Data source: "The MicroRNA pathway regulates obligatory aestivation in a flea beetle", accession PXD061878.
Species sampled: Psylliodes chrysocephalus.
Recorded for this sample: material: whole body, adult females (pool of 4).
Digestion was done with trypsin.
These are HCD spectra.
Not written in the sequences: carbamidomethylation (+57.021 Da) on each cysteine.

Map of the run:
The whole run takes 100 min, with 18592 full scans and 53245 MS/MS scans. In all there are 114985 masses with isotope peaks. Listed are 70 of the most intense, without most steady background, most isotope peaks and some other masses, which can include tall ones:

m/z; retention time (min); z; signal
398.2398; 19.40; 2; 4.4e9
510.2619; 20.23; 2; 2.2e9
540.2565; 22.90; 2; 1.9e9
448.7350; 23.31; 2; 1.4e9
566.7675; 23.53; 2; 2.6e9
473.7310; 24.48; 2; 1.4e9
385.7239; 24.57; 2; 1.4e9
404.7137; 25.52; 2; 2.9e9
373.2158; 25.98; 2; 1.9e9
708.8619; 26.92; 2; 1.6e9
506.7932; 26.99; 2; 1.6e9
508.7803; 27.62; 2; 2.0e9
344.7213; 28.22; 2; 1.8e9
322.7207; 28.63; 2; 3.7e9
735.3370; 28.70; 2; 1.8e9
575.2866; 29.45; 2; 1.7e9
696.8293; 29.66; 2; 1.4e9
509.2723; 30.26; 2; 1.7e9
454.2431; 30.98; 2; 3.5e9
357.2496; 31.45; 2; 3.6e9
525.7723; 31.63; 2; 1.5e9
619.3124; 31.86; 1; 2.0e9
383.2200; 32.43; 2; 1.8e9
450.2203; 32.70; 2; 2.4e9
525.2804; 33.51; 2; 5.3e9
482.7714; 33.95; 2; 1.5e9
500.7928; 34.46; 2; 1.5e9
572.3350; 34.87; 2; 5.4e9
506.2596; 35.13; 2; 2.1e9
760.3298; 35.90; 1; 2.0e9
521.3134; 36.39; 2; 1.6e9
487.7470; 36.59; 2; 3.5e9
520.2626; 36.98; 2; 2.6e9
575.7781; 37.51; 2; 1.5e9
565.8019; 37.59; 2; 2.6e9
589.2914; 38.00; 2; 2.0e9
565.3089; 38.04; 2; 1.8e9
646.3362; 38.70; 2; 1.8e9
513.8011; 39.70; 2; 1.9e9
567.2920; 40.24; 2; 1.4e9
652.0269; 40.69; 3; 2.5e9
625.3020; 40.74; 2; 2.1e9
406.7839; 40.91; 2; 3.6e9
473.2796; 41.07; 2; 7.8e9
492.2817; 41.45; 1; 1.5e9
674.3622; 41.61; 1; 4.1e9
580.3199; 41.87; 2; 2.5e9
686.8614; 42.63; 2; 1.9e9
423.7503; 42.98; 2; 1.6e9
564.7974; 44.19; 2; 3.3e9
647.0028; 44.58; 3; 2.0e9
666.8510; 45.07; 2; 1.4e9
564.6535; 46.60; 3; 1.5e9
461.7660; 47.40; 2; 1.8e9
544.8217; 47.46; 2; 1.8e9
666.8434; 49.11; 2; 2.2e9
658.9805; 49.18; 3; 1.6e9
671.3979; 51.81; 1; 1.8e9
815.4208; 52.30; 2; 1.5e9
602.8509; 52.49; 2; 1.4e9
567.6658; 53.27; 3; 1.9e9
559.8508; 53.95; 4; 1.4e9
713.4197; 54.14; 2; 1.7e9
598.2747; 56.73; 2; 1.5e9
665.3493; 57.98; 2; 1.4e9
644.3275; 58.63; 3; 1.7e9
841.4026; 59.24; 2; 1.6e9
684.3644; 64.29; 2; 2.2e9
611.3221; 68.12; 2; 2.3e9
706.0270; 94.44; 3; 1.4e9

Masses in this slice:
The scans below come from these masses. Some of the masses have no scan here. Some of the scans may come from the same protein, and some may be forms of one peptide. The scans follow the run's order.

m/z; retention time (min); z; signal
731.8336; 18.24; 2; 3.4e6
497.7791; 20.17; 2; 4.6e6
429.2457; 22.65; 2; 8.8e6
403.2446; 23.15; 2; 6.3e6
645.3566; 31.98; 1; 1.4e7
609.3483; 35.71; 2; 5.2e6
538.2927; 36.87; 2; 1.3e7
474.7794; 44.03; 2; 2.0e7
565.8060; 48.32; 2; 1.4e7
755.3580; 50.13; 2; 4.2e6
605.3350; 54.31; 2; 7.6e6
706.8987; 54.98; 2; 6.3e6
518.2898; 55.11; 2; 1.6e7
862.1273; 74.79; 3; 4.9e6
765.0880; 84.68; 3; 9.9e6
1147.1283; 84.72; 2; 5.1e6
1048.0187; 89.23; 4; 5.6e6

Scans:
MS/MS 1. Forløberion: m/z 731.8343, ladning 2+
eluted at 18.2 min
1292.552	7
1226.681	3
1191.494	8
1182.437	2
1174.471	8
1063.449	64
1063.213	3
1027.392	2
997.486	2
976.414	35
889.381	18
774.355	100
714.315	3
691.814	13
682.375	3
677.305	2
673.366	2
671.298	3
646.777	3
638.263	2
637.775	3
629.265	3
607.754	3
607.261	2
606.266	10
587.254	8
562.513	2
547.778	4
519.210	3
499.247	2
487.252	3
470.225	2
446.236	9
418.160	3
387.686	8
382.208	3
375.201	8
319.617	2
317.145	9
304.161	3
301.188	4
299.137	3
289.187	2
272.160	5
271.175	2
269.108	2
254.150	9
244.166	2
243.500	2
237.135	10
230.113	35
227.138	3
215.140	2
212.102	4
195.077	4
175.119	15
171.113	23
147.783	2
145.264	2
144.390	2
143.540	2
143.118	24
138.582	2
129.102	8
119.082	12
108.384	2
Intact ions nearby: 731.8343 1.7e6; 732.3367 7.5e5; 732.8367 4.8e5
Putative peptide: GITQSSDPACAAER
Probability: 99%
Annotation: y1 (175.119); y2 (304.161); y3 (375.201); y4 (446.236); y5 (606.266); y6 (677.305); y7 (774.355); y7²⁺ (387.686); y8 (889.381); y9 (976.414); y10 (1063.449); y11 (1191.494); y12 (1292.552); y12²⁺ (646.777); b2 (171.113); b3 (272.160); b5 (487.252); y11-NH3 (1174.471); y11-H2O²⁺ (587.254); y12-H2O²⁺ (637.775); y12-NH3²⁺ (638.263); b3-H2O (254.150); b4-H2O (382.208); b5-NH3 (470.225); b7-H2O (671.298); a2 (143.118); a3 (244.166); internal TQ-H2O (212.102); internal IT (215.140); internal TQ (230.113); internal TQS-H2O (299.137); internal TQS (317.145)

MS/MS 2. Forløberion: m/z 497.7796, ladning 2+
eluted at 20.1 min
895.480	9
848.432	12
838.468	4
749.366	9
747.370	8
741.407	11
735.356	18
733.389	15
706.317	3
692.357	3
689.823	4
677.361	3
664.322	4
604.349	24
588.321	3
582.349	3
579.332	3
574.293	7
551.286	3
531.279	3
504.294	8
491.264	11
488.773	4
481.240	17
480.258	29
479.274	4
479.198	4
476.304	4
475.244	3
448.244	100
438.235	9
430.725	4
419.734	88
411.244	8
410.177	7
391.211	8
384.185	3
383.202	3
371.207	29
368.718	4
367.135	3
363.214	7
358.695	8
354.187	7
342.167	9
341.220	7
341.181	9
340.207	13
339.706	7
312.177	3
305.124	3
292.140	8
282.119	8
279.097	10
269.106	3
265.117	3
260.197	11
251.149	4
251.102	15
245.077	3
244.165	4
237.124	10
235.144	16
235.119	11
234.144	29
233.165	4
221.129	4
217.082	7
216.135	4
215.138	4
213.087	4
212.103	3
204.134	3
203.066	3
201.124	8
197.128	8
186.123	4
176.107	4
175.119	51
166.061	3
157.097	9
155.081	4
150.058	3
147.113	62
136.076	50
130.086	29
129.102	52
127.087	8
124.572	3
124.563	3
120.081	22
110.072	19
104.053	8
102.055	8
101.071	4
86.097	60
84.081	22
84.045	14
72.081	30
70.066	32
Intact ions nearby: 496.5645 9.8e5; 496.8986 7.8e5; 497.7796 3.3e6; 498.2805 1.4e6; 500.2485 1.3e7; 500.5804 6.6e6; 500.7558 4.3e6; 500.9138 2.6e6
Putative peptide: VGPHICALK
Probability: 99%
Annotation: y1 (147.113); y2 (260.197); y4 (491.264); y5 (604.349); y6 (741.407); y6²⁺ (371.207); y7²⁺ (419.734); y8 (895.480); y8²⁺ (448.244); b2 (157.097); b4 (391.211); b5 (504.294); b6 (664.322); b7 (735.356); y1-NH3 (130.086); a2 (129.102); a4 (363.214); parent-H2O²⁺ (488.773); internal GP-CO (127.087); internal GP (155.081); internal PH (235.119); internal HI (251.149); internal GPH (292.140); internal PHICAL (692.357); immonium P (70.066); immonium V (72.081); immonium K-NH3 (84.081); immonium L/I (86.097); immonium H (110.072)

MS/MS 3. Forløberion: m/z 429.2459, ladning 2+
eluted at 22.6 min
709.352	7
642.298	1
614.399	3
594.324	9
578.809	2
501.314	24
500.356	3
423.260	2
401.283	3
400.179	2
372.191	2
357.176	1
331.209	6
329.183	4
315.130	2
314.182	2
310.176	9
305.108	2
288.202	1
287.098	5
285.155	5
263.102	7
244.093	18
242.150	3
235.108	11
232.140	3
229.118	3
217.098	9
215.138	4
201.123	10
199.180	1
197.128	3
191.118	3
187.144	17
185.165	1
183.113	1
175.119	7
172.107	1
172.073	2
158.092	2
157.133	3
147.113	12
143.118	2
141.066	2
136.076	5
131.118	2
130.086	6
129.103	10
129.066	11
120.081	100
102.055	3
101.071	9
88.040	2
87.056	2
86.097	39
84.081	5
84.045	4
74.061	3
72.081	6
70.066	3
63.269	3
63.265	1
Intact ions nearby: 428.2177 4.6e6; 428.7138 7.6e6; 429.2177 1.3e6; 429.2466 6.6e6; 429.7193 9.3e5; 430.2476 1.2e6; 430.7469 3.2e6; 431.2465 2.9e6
Putative peptide: GADIAVVGR
Probability: 99%
Annotation: y1 (175.119); y2 (232.140); y3 (331.209); y5 (501.314); y6 (614.399); b2 (129.066); b3 (244.093); b4 (357.176); y1-NH3 (158.092); y3-NH3 (314.182); a2 (101.071); a4 (329.183); immonium V (72.081); immonium L/I (86.097); immonium D (88.040)

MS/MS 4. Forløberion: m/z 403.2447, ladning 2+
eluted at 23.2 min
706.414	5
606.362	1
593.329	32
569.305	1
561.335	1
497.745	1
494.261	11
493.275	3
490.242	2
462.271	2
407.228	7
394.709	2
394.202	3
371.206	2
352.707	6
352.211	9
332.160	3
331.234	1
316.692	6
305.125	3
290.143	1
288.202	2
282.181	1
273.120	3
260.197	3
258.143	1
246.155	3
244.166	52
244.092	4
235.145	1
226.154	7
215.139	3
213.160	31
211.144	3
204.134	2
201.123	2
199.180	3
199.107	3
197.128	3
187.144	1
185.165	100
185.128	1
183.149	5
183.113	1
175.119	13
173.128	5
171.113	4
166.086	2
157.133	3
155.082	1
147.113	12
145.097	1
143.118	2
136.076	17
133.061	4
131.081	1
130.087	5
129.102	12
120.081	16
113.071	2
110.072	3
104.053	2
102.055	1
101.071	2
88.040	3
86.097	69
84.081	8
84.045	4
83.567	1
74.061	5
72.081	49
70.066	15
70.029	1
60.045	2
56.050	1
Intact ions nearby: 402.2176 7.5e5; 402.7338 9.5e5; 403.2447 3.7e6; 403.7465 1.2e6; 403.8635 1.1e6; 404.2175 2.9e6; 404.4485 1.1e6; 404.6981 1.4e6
Putative peptide: VIVSYPK
Probability: 95%
Annotation: y1 (147.113); y2 (244.166); y3 (407.228); y4 (494.261); y5 (593.329); y6 (706.414); b2 (213.160); y1-H2O (129.102); y1-NH3 (130.087); y2-H2O (226.154); a2 (185.165); immonium S (60.045); immonium P (70.066); immonium V (72.081); immonium K-NH3 (84.081); immonium L/I (86.097); immonium Y (136.076)

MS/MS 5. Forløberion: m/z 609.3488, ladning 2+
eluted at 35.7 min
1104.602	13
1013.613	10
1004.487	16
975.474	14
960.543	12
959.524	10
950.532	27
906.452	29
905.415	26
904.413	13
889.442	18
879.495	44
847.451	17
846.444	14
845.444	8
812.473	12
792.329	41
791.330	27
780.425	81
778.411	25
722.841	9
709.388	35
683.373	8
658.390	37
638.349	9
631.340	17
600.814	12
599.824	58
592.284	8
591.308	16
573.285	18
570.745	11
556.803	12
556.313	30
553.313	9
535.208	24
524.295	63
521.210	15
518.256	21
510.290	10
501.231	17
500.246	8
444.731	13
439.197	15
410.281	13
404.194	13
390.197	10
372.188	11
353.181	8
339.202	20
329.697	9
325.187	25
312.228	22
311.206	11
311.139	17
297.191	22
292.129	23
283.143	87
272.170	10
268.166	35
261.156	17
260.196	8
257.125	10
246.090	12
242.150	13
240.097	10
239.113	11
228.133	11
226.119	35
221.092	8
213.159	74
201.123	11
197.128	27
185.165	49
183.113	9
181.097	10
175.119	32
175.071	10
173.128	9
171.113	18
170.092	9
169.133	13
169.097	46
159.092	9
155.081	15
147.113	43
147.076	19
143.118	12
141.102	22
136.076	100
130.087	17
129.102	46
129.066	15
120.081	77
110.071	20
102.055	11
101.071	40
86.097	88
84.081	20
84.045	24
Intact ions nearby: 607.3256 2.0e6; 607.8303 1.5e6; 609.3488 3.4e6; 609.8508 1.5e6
Putative peptide: IGPAVAAQSYLK
Probability: 99%
Annotation: y1 (147.113); y2 (260.196); y4 (510.290); y5 (638.349); y6 (709.388); y7 (780.425); y8 (879.495); y9 (950.532); y10²⁺ (524.295); y11 (1104.602); b2 (171.113); b3 (268.166); b4 (339.202); y1-H2O (129.102); y1-NH3 (130.087); b9-NH3 (778.411); a2 (143.118); a4 (311.206); internal GPA (226.119); internal AVA (242.150); internal GPAV (325.187); immonium Q-NH3 (84.045); immonium K-NH3 (84.081); immonium L/I (86.097); immonium Q (101.071); immonium Y (136.076)

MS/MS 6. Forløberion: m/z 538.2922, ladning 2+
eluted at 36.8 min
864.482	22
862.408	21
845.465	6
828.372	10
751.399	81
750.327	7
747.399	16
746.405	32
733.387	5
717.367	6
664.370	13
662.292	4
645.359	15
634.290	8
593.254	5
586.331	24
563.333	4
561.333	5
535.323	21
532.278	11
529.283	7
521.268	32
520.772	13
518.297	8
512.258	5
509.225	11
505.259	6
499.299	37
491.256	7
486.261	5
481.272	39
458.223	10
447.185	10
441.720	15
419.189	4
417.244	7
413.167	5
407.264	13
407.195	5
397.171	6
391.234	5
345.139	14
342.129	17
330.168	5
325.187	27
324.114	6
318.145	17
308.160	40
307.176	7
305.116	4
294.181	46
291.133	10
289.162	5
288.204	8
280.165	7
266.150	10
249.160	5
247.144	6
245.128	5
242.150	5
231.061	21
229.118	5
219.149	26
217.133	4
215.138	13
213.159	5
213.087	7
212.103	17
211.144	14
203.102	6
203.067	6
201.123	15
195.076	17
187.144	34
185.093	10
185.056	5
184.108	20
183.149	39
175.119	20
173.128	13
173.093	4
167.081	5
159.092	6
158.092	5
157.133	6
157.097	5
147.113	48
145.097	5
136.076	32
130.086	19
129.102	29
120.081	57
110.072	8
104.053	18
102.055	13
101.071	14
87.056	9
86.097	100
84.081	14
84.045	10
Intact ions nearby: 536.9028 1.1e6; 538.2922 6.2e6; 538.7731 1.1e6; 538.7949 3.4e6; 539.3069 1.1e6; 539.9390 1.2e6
Putative peptide: NPISEQLFK
Probability: 99%
Annotation: y1 (147.113); y2 (294.181); y3 (407.264); y4 (535.323); y5 (664.370); y6 (751.399); y7 (864.482); y8²⁺ (481.272); b2 (212.103); b3 (325.187); y1-H2O (129.102); y1-NH3 (130.086); y4-NH3 (518.297); y6-H2O (733.387); b2-NH3 (195.076); b3-H2O (307.176); b3-NH3 (308.160); a1 (87.056); a2 (184.108); parent-H2O²⁺ (529.283); internal IS-CO (173.128); internal PI-CO (183.149); internal IS (201.123); internal PI (211.144); internal QL (242.150); internal ISE (330.168); internal SEQ (345.139); internal ISEQ (458.223); immonium E-H2O (84.045); immonium K-NH3 (84.081); immonium L/I (86.097); immonium Q (101.071); immonium E (102.055); immonium F (120.081)

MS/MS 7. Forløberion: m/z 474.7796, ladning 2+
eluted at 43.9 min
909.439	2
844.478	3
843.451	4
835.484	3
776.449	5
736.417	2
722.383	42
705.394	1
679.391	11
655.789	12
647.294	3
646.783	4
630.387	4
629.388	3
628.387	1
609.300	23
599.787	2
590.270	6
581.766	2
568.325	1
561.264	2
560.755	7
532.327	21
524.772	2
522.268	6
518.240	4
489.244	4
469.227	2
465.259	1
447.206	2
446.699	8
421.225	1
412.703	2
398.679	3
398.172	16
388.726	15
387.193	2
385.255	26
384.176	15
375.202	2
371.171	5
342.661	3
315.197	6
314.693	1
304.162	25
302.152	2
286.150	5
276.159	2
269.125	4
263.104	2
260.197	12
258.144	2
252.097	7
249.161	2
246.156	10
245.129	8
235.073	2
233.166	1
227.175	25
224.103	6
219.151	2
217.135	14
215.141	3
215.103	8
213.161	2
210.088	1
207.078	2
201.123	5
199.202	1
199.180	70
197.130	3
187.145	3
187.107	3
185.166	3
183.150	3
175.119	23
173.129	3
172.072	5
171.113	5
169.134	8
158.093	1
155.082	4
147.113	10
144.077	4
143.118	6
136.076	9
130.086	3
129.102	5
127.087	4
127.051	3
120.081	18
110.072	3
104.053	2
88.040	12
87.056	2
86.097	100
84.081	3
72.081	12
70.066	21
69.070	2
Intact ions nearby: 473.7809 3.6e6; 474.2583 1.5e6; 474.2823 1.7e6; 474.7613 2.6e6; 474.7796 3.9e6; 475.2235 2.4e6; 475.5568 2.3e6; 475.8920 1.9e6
Putative peptide: LILSFEAR
Probability: 99%
Annotation: y1 (175.119); y2 (246.156); y3 (375.202); y4 (522.268); y5 (609.300); y6 (722.383); b2 (227.175); y1-NH3 (158.093); a2 (199.180); internal LS-CO (173.129); internal LS (201.123); immonium L/I (86.097); immonium F (120.081)

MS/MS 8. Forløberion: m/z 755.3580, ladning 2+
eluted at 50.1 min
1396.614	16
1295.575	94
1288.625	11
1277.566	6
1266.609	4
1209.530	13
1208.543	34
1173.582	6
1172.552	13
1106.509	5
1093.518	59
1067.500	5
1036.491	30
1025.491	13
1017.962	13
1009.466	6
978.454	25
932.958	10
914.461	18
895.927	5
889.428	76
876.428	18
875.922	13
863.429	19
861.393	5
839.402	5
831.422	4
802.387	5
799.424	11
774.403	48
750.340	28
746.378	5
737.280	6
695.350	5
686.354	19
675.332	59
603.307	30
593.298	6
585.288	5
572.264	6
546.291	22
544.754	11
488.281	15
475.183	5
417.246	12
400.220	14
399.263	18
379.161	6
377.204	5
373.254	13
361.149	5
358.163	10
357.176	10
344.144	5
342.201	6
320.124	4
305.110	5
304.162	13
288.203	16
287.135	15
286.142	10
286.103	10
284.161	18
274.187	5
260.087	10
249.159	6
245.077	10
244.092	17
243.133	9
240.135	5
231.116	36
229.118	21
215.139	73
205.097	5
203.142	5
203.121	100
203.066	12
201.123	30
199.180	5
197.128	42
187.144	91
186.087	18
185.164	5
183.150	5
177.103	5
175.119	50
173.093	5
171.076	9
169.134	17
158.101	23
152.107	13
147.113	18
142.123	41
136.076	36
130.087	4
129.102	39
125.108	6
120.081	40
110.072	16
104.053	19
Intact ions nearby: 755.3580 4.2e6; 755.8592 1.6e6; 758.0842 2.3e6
Putative peptide: LTSDGFDVEELER
Probability: 99%
Annotation: y1 (175.119); y2 (304.162); y3 (417.246); y4 (546.291); y5 (675.332); y6 (774.403); y7 (889.428); y8 (1036.491); y9 (1093.518); y10 (1208.543); y11 (1295.575); y12 (1396.614); b2 (215.139); y2-NH3 (287.135); y3-NH3 (400.220); y11-H2O (1277.566); b2-H2O (197.128); b3-H2O (284.161); a2 (187.144); internal GF-CO (177.103); internal VE-CO (201.123); internal SD (203.066); internal GF (205.097); internal VE (229.118); internal EL (243.133); internal SDG (260.087); internal DGF (320.124); internal DVE (344.144); internal VEE (358.163); immonium F (120.081)

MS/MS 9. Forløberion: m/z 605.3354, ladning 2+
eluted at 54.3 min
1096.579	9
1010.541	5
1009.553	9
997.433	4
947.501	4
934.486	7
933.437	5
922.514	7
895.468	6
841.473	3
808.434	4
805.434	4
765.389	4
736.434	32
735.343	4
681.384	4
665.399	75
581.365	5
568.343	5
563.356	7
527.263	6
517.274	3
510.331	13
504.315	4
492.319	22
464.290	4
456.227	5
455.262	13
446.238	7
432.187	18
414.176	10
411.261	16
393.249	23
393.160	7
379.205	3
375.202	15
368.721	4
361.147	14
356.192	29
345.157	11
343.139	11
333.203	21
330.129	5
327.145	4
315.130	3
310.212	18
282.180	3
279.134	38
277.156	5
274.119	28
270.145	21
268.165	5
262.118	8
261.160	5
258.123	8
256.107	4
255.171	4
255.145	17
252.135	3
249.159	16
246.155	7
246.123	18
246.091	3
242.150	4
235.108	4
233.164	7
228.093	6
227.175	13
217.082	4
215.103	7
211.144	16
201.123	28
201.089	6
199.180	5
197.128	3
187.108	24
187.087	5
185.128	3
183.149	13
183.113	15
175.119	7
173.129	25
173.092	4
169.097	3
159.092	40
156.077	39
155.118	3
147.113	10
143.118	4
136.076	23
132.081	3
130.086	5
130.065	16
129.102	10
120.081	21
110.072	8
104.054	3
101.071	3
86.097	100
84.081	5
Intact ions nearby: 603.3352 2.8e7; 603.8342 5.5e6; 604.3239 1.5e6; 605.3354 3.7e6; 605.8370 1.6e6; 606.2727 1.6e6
Putative peptide: ISSWAPLVTVH
Probability: 99%
Annotation: y1 (156.077); y2 (255.145); y3 (356.192); y4 (455.262); y5 (568.343); y6 (665.399); y6²⁺ (333.203); y7 (736.434); y7²⁺ (368.721); y8 (922.514); y9 (1009.553); y10 (1096.579); b2 (201.123); b2-H2O (183.113); b3-H2O (270.145); b4-H2O (456.227); b5-H2O (527.263); a2 (173.129); internal AP (169.097); internal PL-CO (183.149); internal PL (211.144); internal SW-CO (246.123); internal SW-H2O (256.107); internal WA (258.123); internal SW (274.119); internal APL (282.180); internal PLV (310.212); internal SWA-H2O (327.145); internal SWA (345.157); internal PLVT (411.261); internal SSWA (432.187); internal PLVTV (510.331); immonium L/I (86.097); immonium H (110.072); immonium W (159.092)

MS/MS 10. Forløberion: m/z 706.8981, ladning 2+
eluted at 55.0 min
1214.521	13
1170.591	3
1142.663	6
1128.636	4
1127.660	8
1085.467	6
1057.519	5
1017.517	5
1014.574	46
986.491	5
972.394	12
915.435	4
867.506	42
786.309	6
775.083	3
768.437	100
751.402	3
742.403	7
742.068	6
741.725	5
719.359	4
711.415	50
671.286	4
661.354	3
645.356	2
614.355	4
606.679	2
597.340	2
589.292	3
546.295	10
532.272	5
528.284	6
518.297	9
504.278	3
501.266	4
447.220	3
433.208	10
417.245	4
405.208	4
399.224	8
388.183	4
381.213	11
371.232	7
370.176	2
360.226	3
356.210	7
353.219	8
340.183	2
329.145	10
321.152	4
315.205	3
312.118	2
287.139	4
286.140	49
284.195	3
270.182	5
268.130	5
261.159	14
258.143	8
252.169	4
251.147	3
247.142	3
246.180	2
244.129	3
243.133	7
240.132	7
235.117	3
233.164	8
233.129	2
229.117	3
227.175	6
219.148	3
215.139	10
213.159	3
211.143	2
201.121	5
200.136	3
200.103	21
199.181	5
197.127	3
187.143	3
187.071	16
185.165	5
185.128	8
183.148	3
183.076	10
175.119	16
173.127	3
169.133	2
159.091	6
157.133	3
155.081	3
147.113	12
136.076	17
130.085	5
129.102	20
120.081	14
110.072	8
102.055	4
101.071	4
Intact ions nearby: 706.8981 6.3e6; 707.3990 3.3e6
Putative peptide: EGVIFVGPPASAIR
Probability: 99%
Annotation: y1 (175.119); y7 (711.415); y7²⁺ (356.210); y8 (768.437); y9 (867.506); y10 (1014.574); y11 (1127.660); b2 (187.071); b3 (286.140); b4 (399.224); b5 (546.295); b6 (645.356); y6-NH3 (597.340); b3-H2O (268.130); b4-H2O (381.213); b5-H2O (528.284); a1 (102.055); a3 (258.143); a4 (371.232); a5 (518.297); internal GP (155.081); internal AI-CO (157.133); internal AI (185.128); internal VI-CO (185.165); internal VI (213.159); internal FV-CO (219.148); internal IF-CO (233.164); internal FV (247.142); internal IF (261.159); internal GVI (270.182); internal VIF (360.226); immonium F (120.081)

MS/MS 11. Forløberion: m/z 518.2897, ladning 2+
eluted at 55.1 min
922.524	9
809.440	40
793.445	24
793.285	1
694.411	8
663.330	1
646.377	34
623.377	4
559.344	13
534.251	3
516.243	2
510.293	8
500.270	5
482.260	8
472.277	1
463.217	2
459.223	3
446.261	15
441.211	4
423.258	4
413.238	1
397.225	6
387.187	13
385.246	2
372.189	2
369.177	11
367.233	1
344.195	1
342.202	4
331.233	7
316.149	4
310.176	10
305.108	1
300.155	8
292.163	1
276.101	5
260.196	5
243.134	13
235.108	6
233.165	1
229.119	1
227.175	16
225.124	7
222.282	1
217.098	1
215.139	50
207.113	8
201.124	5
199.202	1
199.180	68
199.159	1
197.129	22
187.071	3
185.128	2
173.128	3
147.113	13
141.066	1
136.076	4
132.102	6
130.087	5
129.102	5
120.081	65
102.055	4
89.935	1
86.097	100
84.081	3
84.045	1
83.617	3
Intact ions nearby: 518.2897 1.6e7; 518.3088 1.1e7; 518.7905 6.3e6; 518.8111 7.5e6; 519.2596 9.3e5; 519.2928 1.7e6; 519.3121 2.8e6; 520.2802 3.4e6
Putative peptide: ELFSIDAIK
Probability: 99%
Annotation: y1 (147.113); y2 (260.196); y3 (331.233); y4 (446.261); y5 (559.344); y6 (646.377); y7 (793.445); y7²⁺ (397.225); b2 (243.134); y1-H2O (129.102); y1-NH3 (130.087); b2-H2O (225.124); b3-H2O (372.189); b4-H2O (459.223); a1 (102.055); a2 (215.139); internal SI-CO (173.128); internal AI (185.128); internal DA (187.071); internal SI (201.124); internal FS-CO (207.113); internal FS-H2O (217.098); internal ID (229.119); internal FS (235.108); internal IDA (300.155); internal SID (316.149); internal SIDA (387.187); internal IDAI (413.238); internal FSID (463.217); immonium E-H2O (84.045); immonium K-NH3 (84.081); immonium L/I (86.097); immonium F (120.081)

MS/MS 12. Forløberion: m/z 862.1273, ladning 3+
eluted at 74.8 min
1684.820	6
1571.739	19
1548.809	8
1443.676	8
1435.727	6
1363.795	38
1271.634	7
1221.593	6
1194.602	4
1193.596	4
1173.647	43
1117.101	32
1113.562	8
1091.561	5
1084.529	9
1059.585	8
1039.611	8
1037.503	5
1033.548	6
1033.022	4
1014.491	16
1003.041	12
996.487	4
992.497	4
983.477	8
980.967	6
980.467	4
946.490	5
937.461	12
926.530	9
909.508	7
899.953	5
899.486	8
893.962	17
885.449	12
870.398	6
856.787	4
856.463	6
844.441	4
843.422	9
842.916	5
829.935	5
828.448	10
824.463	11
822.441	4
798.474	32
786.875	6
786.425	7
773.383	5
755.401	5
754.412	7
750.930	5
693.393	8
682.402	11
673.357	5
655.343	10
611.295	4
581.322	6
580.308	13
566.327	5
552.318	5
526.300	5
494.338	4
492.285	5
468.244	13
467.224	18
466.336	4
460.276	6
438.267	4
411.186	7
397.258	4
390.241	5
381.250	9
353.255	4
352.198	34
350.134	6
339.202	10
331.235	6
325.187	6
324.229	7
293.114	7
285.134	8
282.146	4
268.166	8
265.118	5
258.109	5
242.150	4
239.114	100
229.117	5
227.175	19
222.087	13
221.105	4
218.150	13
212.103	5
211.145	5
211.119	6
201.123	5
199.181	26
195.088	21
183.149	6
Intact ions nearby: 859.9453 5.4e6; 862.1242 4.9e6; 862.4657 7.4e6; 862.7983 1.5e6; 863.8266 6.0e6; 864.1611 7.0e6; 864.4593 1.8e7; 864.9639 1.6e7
Putative peptide: THIDILEDFHPNLLQPLQEIAK
Probability: 99%
Annotation: y2 (218.150); y3 (331.235); y4 (460.276); y7 (798.474); y8 (926.530); y9 (1039.611); y12 (1363.795); y12²⁺ (682.402); y13²⁺ (750.930); y14²⁺ (824.463); y16²⁺ (946.490); y17²⁺ (1003.041); y18²⁺ (1059.585); y19²⁺ (1117.101); y20²⁺ (1173.647); y21³⁺ (828.448); b2 (239.114); b3 (352.198); b4 (467.224); b5 (580.308); b6 (693.393); b7 (822.441); b8 (937.461); b9 (1084.529); b10 (1221.593); b10²⁺ (611.295); b13²⁺ (773.383); b14²⁺ (829.935); b15²⁺ (893.962); y2-NH3 (201.123); y8-NH3 (909.508); b2-H2O (221.105); b15-NH3²⁺ (885.449); a2 (211.119); a10 (1193.596); parent-NH3³⁺ (856.463); internal PL-CO (183.149); internal IL-CO (199.181); internal PL (211.145); internal PN (212.103); internal IL (227.175); internal ID (229.117); internal LQ (242.150); internal QE (258.109); internal FH (285.134); internal PNL (325.187); internal LQP (339.202); internal PLQE (468.244); internal PNLLQ (566.327); a10 M+1 (1194.602)

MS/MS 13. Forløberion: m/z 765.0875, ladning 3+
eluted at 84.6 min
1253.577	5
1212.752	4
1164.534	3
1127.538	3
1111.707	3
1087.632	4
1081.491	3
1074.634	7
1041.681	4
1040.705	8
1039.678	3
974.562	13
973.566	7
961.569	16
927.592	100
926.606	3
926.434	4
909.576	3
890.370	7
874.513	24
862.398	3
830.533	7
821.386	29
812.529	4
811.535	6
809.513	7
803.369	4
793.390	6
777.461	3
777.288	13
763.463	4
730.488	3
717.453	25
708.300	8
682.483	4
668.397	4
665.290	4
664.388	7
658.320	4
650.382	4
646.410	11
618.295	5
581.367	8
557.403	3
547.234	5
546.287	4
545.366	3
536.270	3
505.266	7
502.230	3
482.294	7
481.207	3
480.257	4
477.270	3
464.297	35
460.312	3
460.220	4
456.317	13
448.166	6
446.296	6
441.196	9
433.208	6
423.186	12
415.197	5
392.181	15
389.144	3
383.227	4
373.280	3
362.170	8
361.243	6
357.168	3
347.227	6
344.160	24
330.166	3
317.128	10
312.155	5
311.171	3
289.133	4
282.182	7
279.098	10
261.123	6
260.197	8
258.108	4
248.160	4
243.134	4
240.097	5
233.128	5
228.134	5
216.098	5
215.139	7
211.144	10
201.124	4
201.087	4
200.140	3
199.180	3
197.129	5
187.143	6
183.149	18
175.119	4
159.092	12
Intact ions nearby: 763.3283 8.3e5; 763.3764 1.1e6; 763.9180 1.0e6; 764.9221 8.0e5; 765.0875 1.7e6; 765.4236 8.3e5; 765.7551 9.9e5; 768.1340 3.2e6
Putative peptide: YDLICGVPYTALPIATVVSIK
Probability: 99%
Annotation: y2 (260.197); y3 (347.227); y4 (446.296); y5 (545.366); y6 (646.410); y7 (717.453); y8 (830.533); y9 (927.592); y9²⁺ (464.297); y11 (1111.707); y12 (1212.752); b2 (279.098); b3 (392.181); b4 (505.266); b5 (665.290); b7 (821.386); b9 (1081.491); b11 (1253.577); y4-NH3²⁺ (215.139); y8-H2O (812.529); y9-H2O (909.576); y15-H2O²⁺ (777.461); b7-H2O (803.369); b10-H2O (1164.534); a4 (477.270); a7 (793.390); internal ALP (282.182); internal CGV (317.128); internal PYT-H2O (344.160); internal PYT (362.170); internal TALP (383.227); internal PYTA (433.208); internal PIATV (482.294); internal DLIC (502.230); internal PYTAL (546.287); internal PIATVV (581.367)

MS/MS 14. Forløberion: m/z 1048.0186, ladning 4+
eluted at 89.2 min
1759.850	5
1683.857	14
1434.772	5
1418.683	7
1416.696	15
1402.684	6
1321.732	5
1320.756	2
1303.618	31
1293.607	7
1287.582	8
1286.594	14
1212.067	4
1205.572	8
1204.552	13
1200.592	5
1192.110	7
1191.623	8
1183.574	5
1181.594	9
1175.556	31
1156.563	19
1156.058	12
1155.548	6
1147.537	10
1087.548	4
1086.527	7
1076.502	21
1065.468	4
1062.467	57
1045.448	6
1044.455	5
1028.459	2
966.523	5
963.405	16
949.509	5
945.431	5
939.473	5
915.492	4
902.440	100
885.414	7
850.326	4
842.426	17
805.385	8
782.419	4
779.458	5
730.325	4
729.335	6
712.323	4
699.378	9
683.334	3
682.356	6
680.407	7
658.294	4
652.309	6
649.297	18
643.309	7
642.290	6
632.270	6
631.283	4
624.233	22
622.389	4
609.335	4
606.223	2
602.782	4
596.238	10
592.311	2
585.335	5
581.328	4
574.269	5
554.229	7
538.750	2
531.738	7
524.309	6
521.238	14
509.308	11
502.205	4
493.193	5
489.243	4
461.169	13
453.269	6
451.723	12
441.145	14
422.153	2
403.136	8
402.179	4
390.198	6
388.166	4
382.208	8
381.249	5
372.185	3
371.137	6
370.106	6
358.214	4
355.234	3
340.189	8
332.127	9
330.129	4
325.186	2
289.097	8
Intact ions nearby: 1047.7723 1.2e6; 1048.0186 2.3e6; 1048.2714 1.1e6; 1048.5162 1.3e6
Putative peptide: MAEEYPELIAGVVCQNPLFLNNPGLIQLCPGVQMENK isolated at M+3
Probability: 55%
Other possibilities: MAEEYPELIAGVVCQNPLFLNN[Deamidated]PGLIQLCPGVQMENK isolated at M+2, probability 15%; MAEEYPELIAGVVCQNPLFLN[Deamidated]NPGLIQLCPGVQMENK isolated at M+2, probability 15%; MAEEYPELIAGVVCQN[Deamidated]PLFLNNPGLIQLCPGVQMENK isolated at M+2, probability 10%
Either deamidation, or the instrument picked a heavier isotope.
Annotation (top candidate): y3 (390.198); y4 (521.238); y5 (649.297); y7 (805.385); y8 (902.440); y8²⁺ (451.723); y9 (1062.467); y9²⁺ (531.738); y10 (1175.556); y11²⁺ (652.309); y12 (1416.696); y15 (1683.857); y15²⁺ (842.426); y21²⁺ (1191.623); b3 (332.127); b4 (461.169); b5 (624.233); b7 (850.326); b8 (963.405); b9 (1076.502); b10 (1147.537); b11 (1204.552); b12 (1303.618); b13 (1402.684); y3-H2O (372.185); y5-H2O (631.283); y5-NH3 (632.270); y8-NH3 (885.414); y9-H2O (1044.455); y9-NH3 (1045.448); y11-NH3 (1286.594); y11-H2O²⁺ (643.309); b5-H2O (606.223); a5 (596.238); internal CQ (289.097); internal NPL (325.186); internal AEE (330.129); internal LIQ (355.234); internal PLF (358.214); internal PGLI (381.249); internal NPGL (382.208); internal VCQ (388.166); internal QLC (402.179); internal CQN (403.136); internal EEY (422.153); internal PELI (453.269); internal FLNN (489.243); internal AEEY (493.193); internal VCQN (502.205); internal PGLIQ (509.308); internal PELIA (524.309); internal PELIAG (581.328); internal PLFLN (585.335); internal PGLIQL (622.389); internal PGVQME (642.290); internal PLFLNN (699.378)

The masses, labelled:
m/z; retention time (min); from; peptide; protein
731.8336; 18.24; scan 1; GITQSSDPACAAER; Uridine 5'-monophosphate synthase (A0A9P0GGE8)
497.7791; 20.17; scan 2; VGPHICALK; Uridine 5'-monophosphate synthase (A0A9P0GGE8)
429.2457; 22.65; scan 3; GADIAVVGR; Uridine 5'-monophosphate synthase (A0A9P0GGE8)
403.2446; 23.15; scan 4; VIVSYPK; Uridine 5'-monophosphate synthase (A0A9P0GGE8)
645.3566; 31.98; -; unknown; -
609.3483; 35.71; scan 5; IGPAVAAQSYLK; Methylcrotonoyl-CoA carboxylase subunit alpha, mitochondrial (A0A9P0G5B5)
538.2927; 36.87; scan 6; NPISEQLFK; Uridine 5'-monophosphate synthase (A0A9P0GGE8)
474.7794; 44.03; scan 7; LILSFEAR; Uridine 5'-monophosphate synthase (A0A9P0GGE8)
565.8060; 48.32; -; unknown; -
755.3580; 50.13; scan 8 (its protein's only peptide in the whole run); LTSDGFDVEELER; HMG box domain-containing protein (A0A9P0GFE5) (rests on one peptide)
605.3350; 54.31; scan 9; ISSWAPLVTVH; Uridine 5'-monophosphate synthase (A0A9P0GGE8)
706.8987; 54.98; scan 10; EGVIFVGPPASAIR; Methylcrotonoyl-CoA carboxylase subunit alpha, mitochondrial (A0A9P0G5B5)
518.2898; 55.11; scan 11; ELFSIDAIK; Uridine 5'-monophosphate synthase (A0A9P0GGE8)
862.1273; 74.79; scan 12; THIDILEDFHPNLLQPLQEIAK; Uridine 5'-monophosphate synthase (A0A9P0GGE8)
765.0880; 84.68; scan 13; YDLICGVPYTALPIATVVSIK; Uridine 5'-monophosphate synthase (A0A9P0GGE8)
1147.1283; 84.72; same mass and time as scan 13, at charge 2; YDLICGVPYTALPIATVVSIK; Uridine 5'-monophosphate synthase (A0A9P0GGE8)
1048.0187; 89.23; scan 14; MAEEYPELIAGVVCQNPLFLNNPGLIQLCPGVQMENK isolated at M+3 (uncertain); Uridine 5'-monophosphate synthase (A0A9P0GGE8)

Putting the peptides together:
- Scans 1, 2, 3, 4, 6, 7, 9, 11, 12, 13 and 14: 11 peptides of Uridine 5'-monophosphate synthase (PSYICH_LOCUS11791, A0A9P0GGE8). These scans cover residues 11-19, 39-45, 64-84, 216-223, 229-237, 265-295, 325-335, 381-417 and 436-458 of its 475 residues.
- Scans 5 and 10: 2 peptides of Methylcrotonoyl-CoA carboxylase subunit alpha, mitochondrial (PSYICH_LOCUS3773, A0A9P0G5B5). These scans cover residues 81-92 and 128-141 of its 706 residues.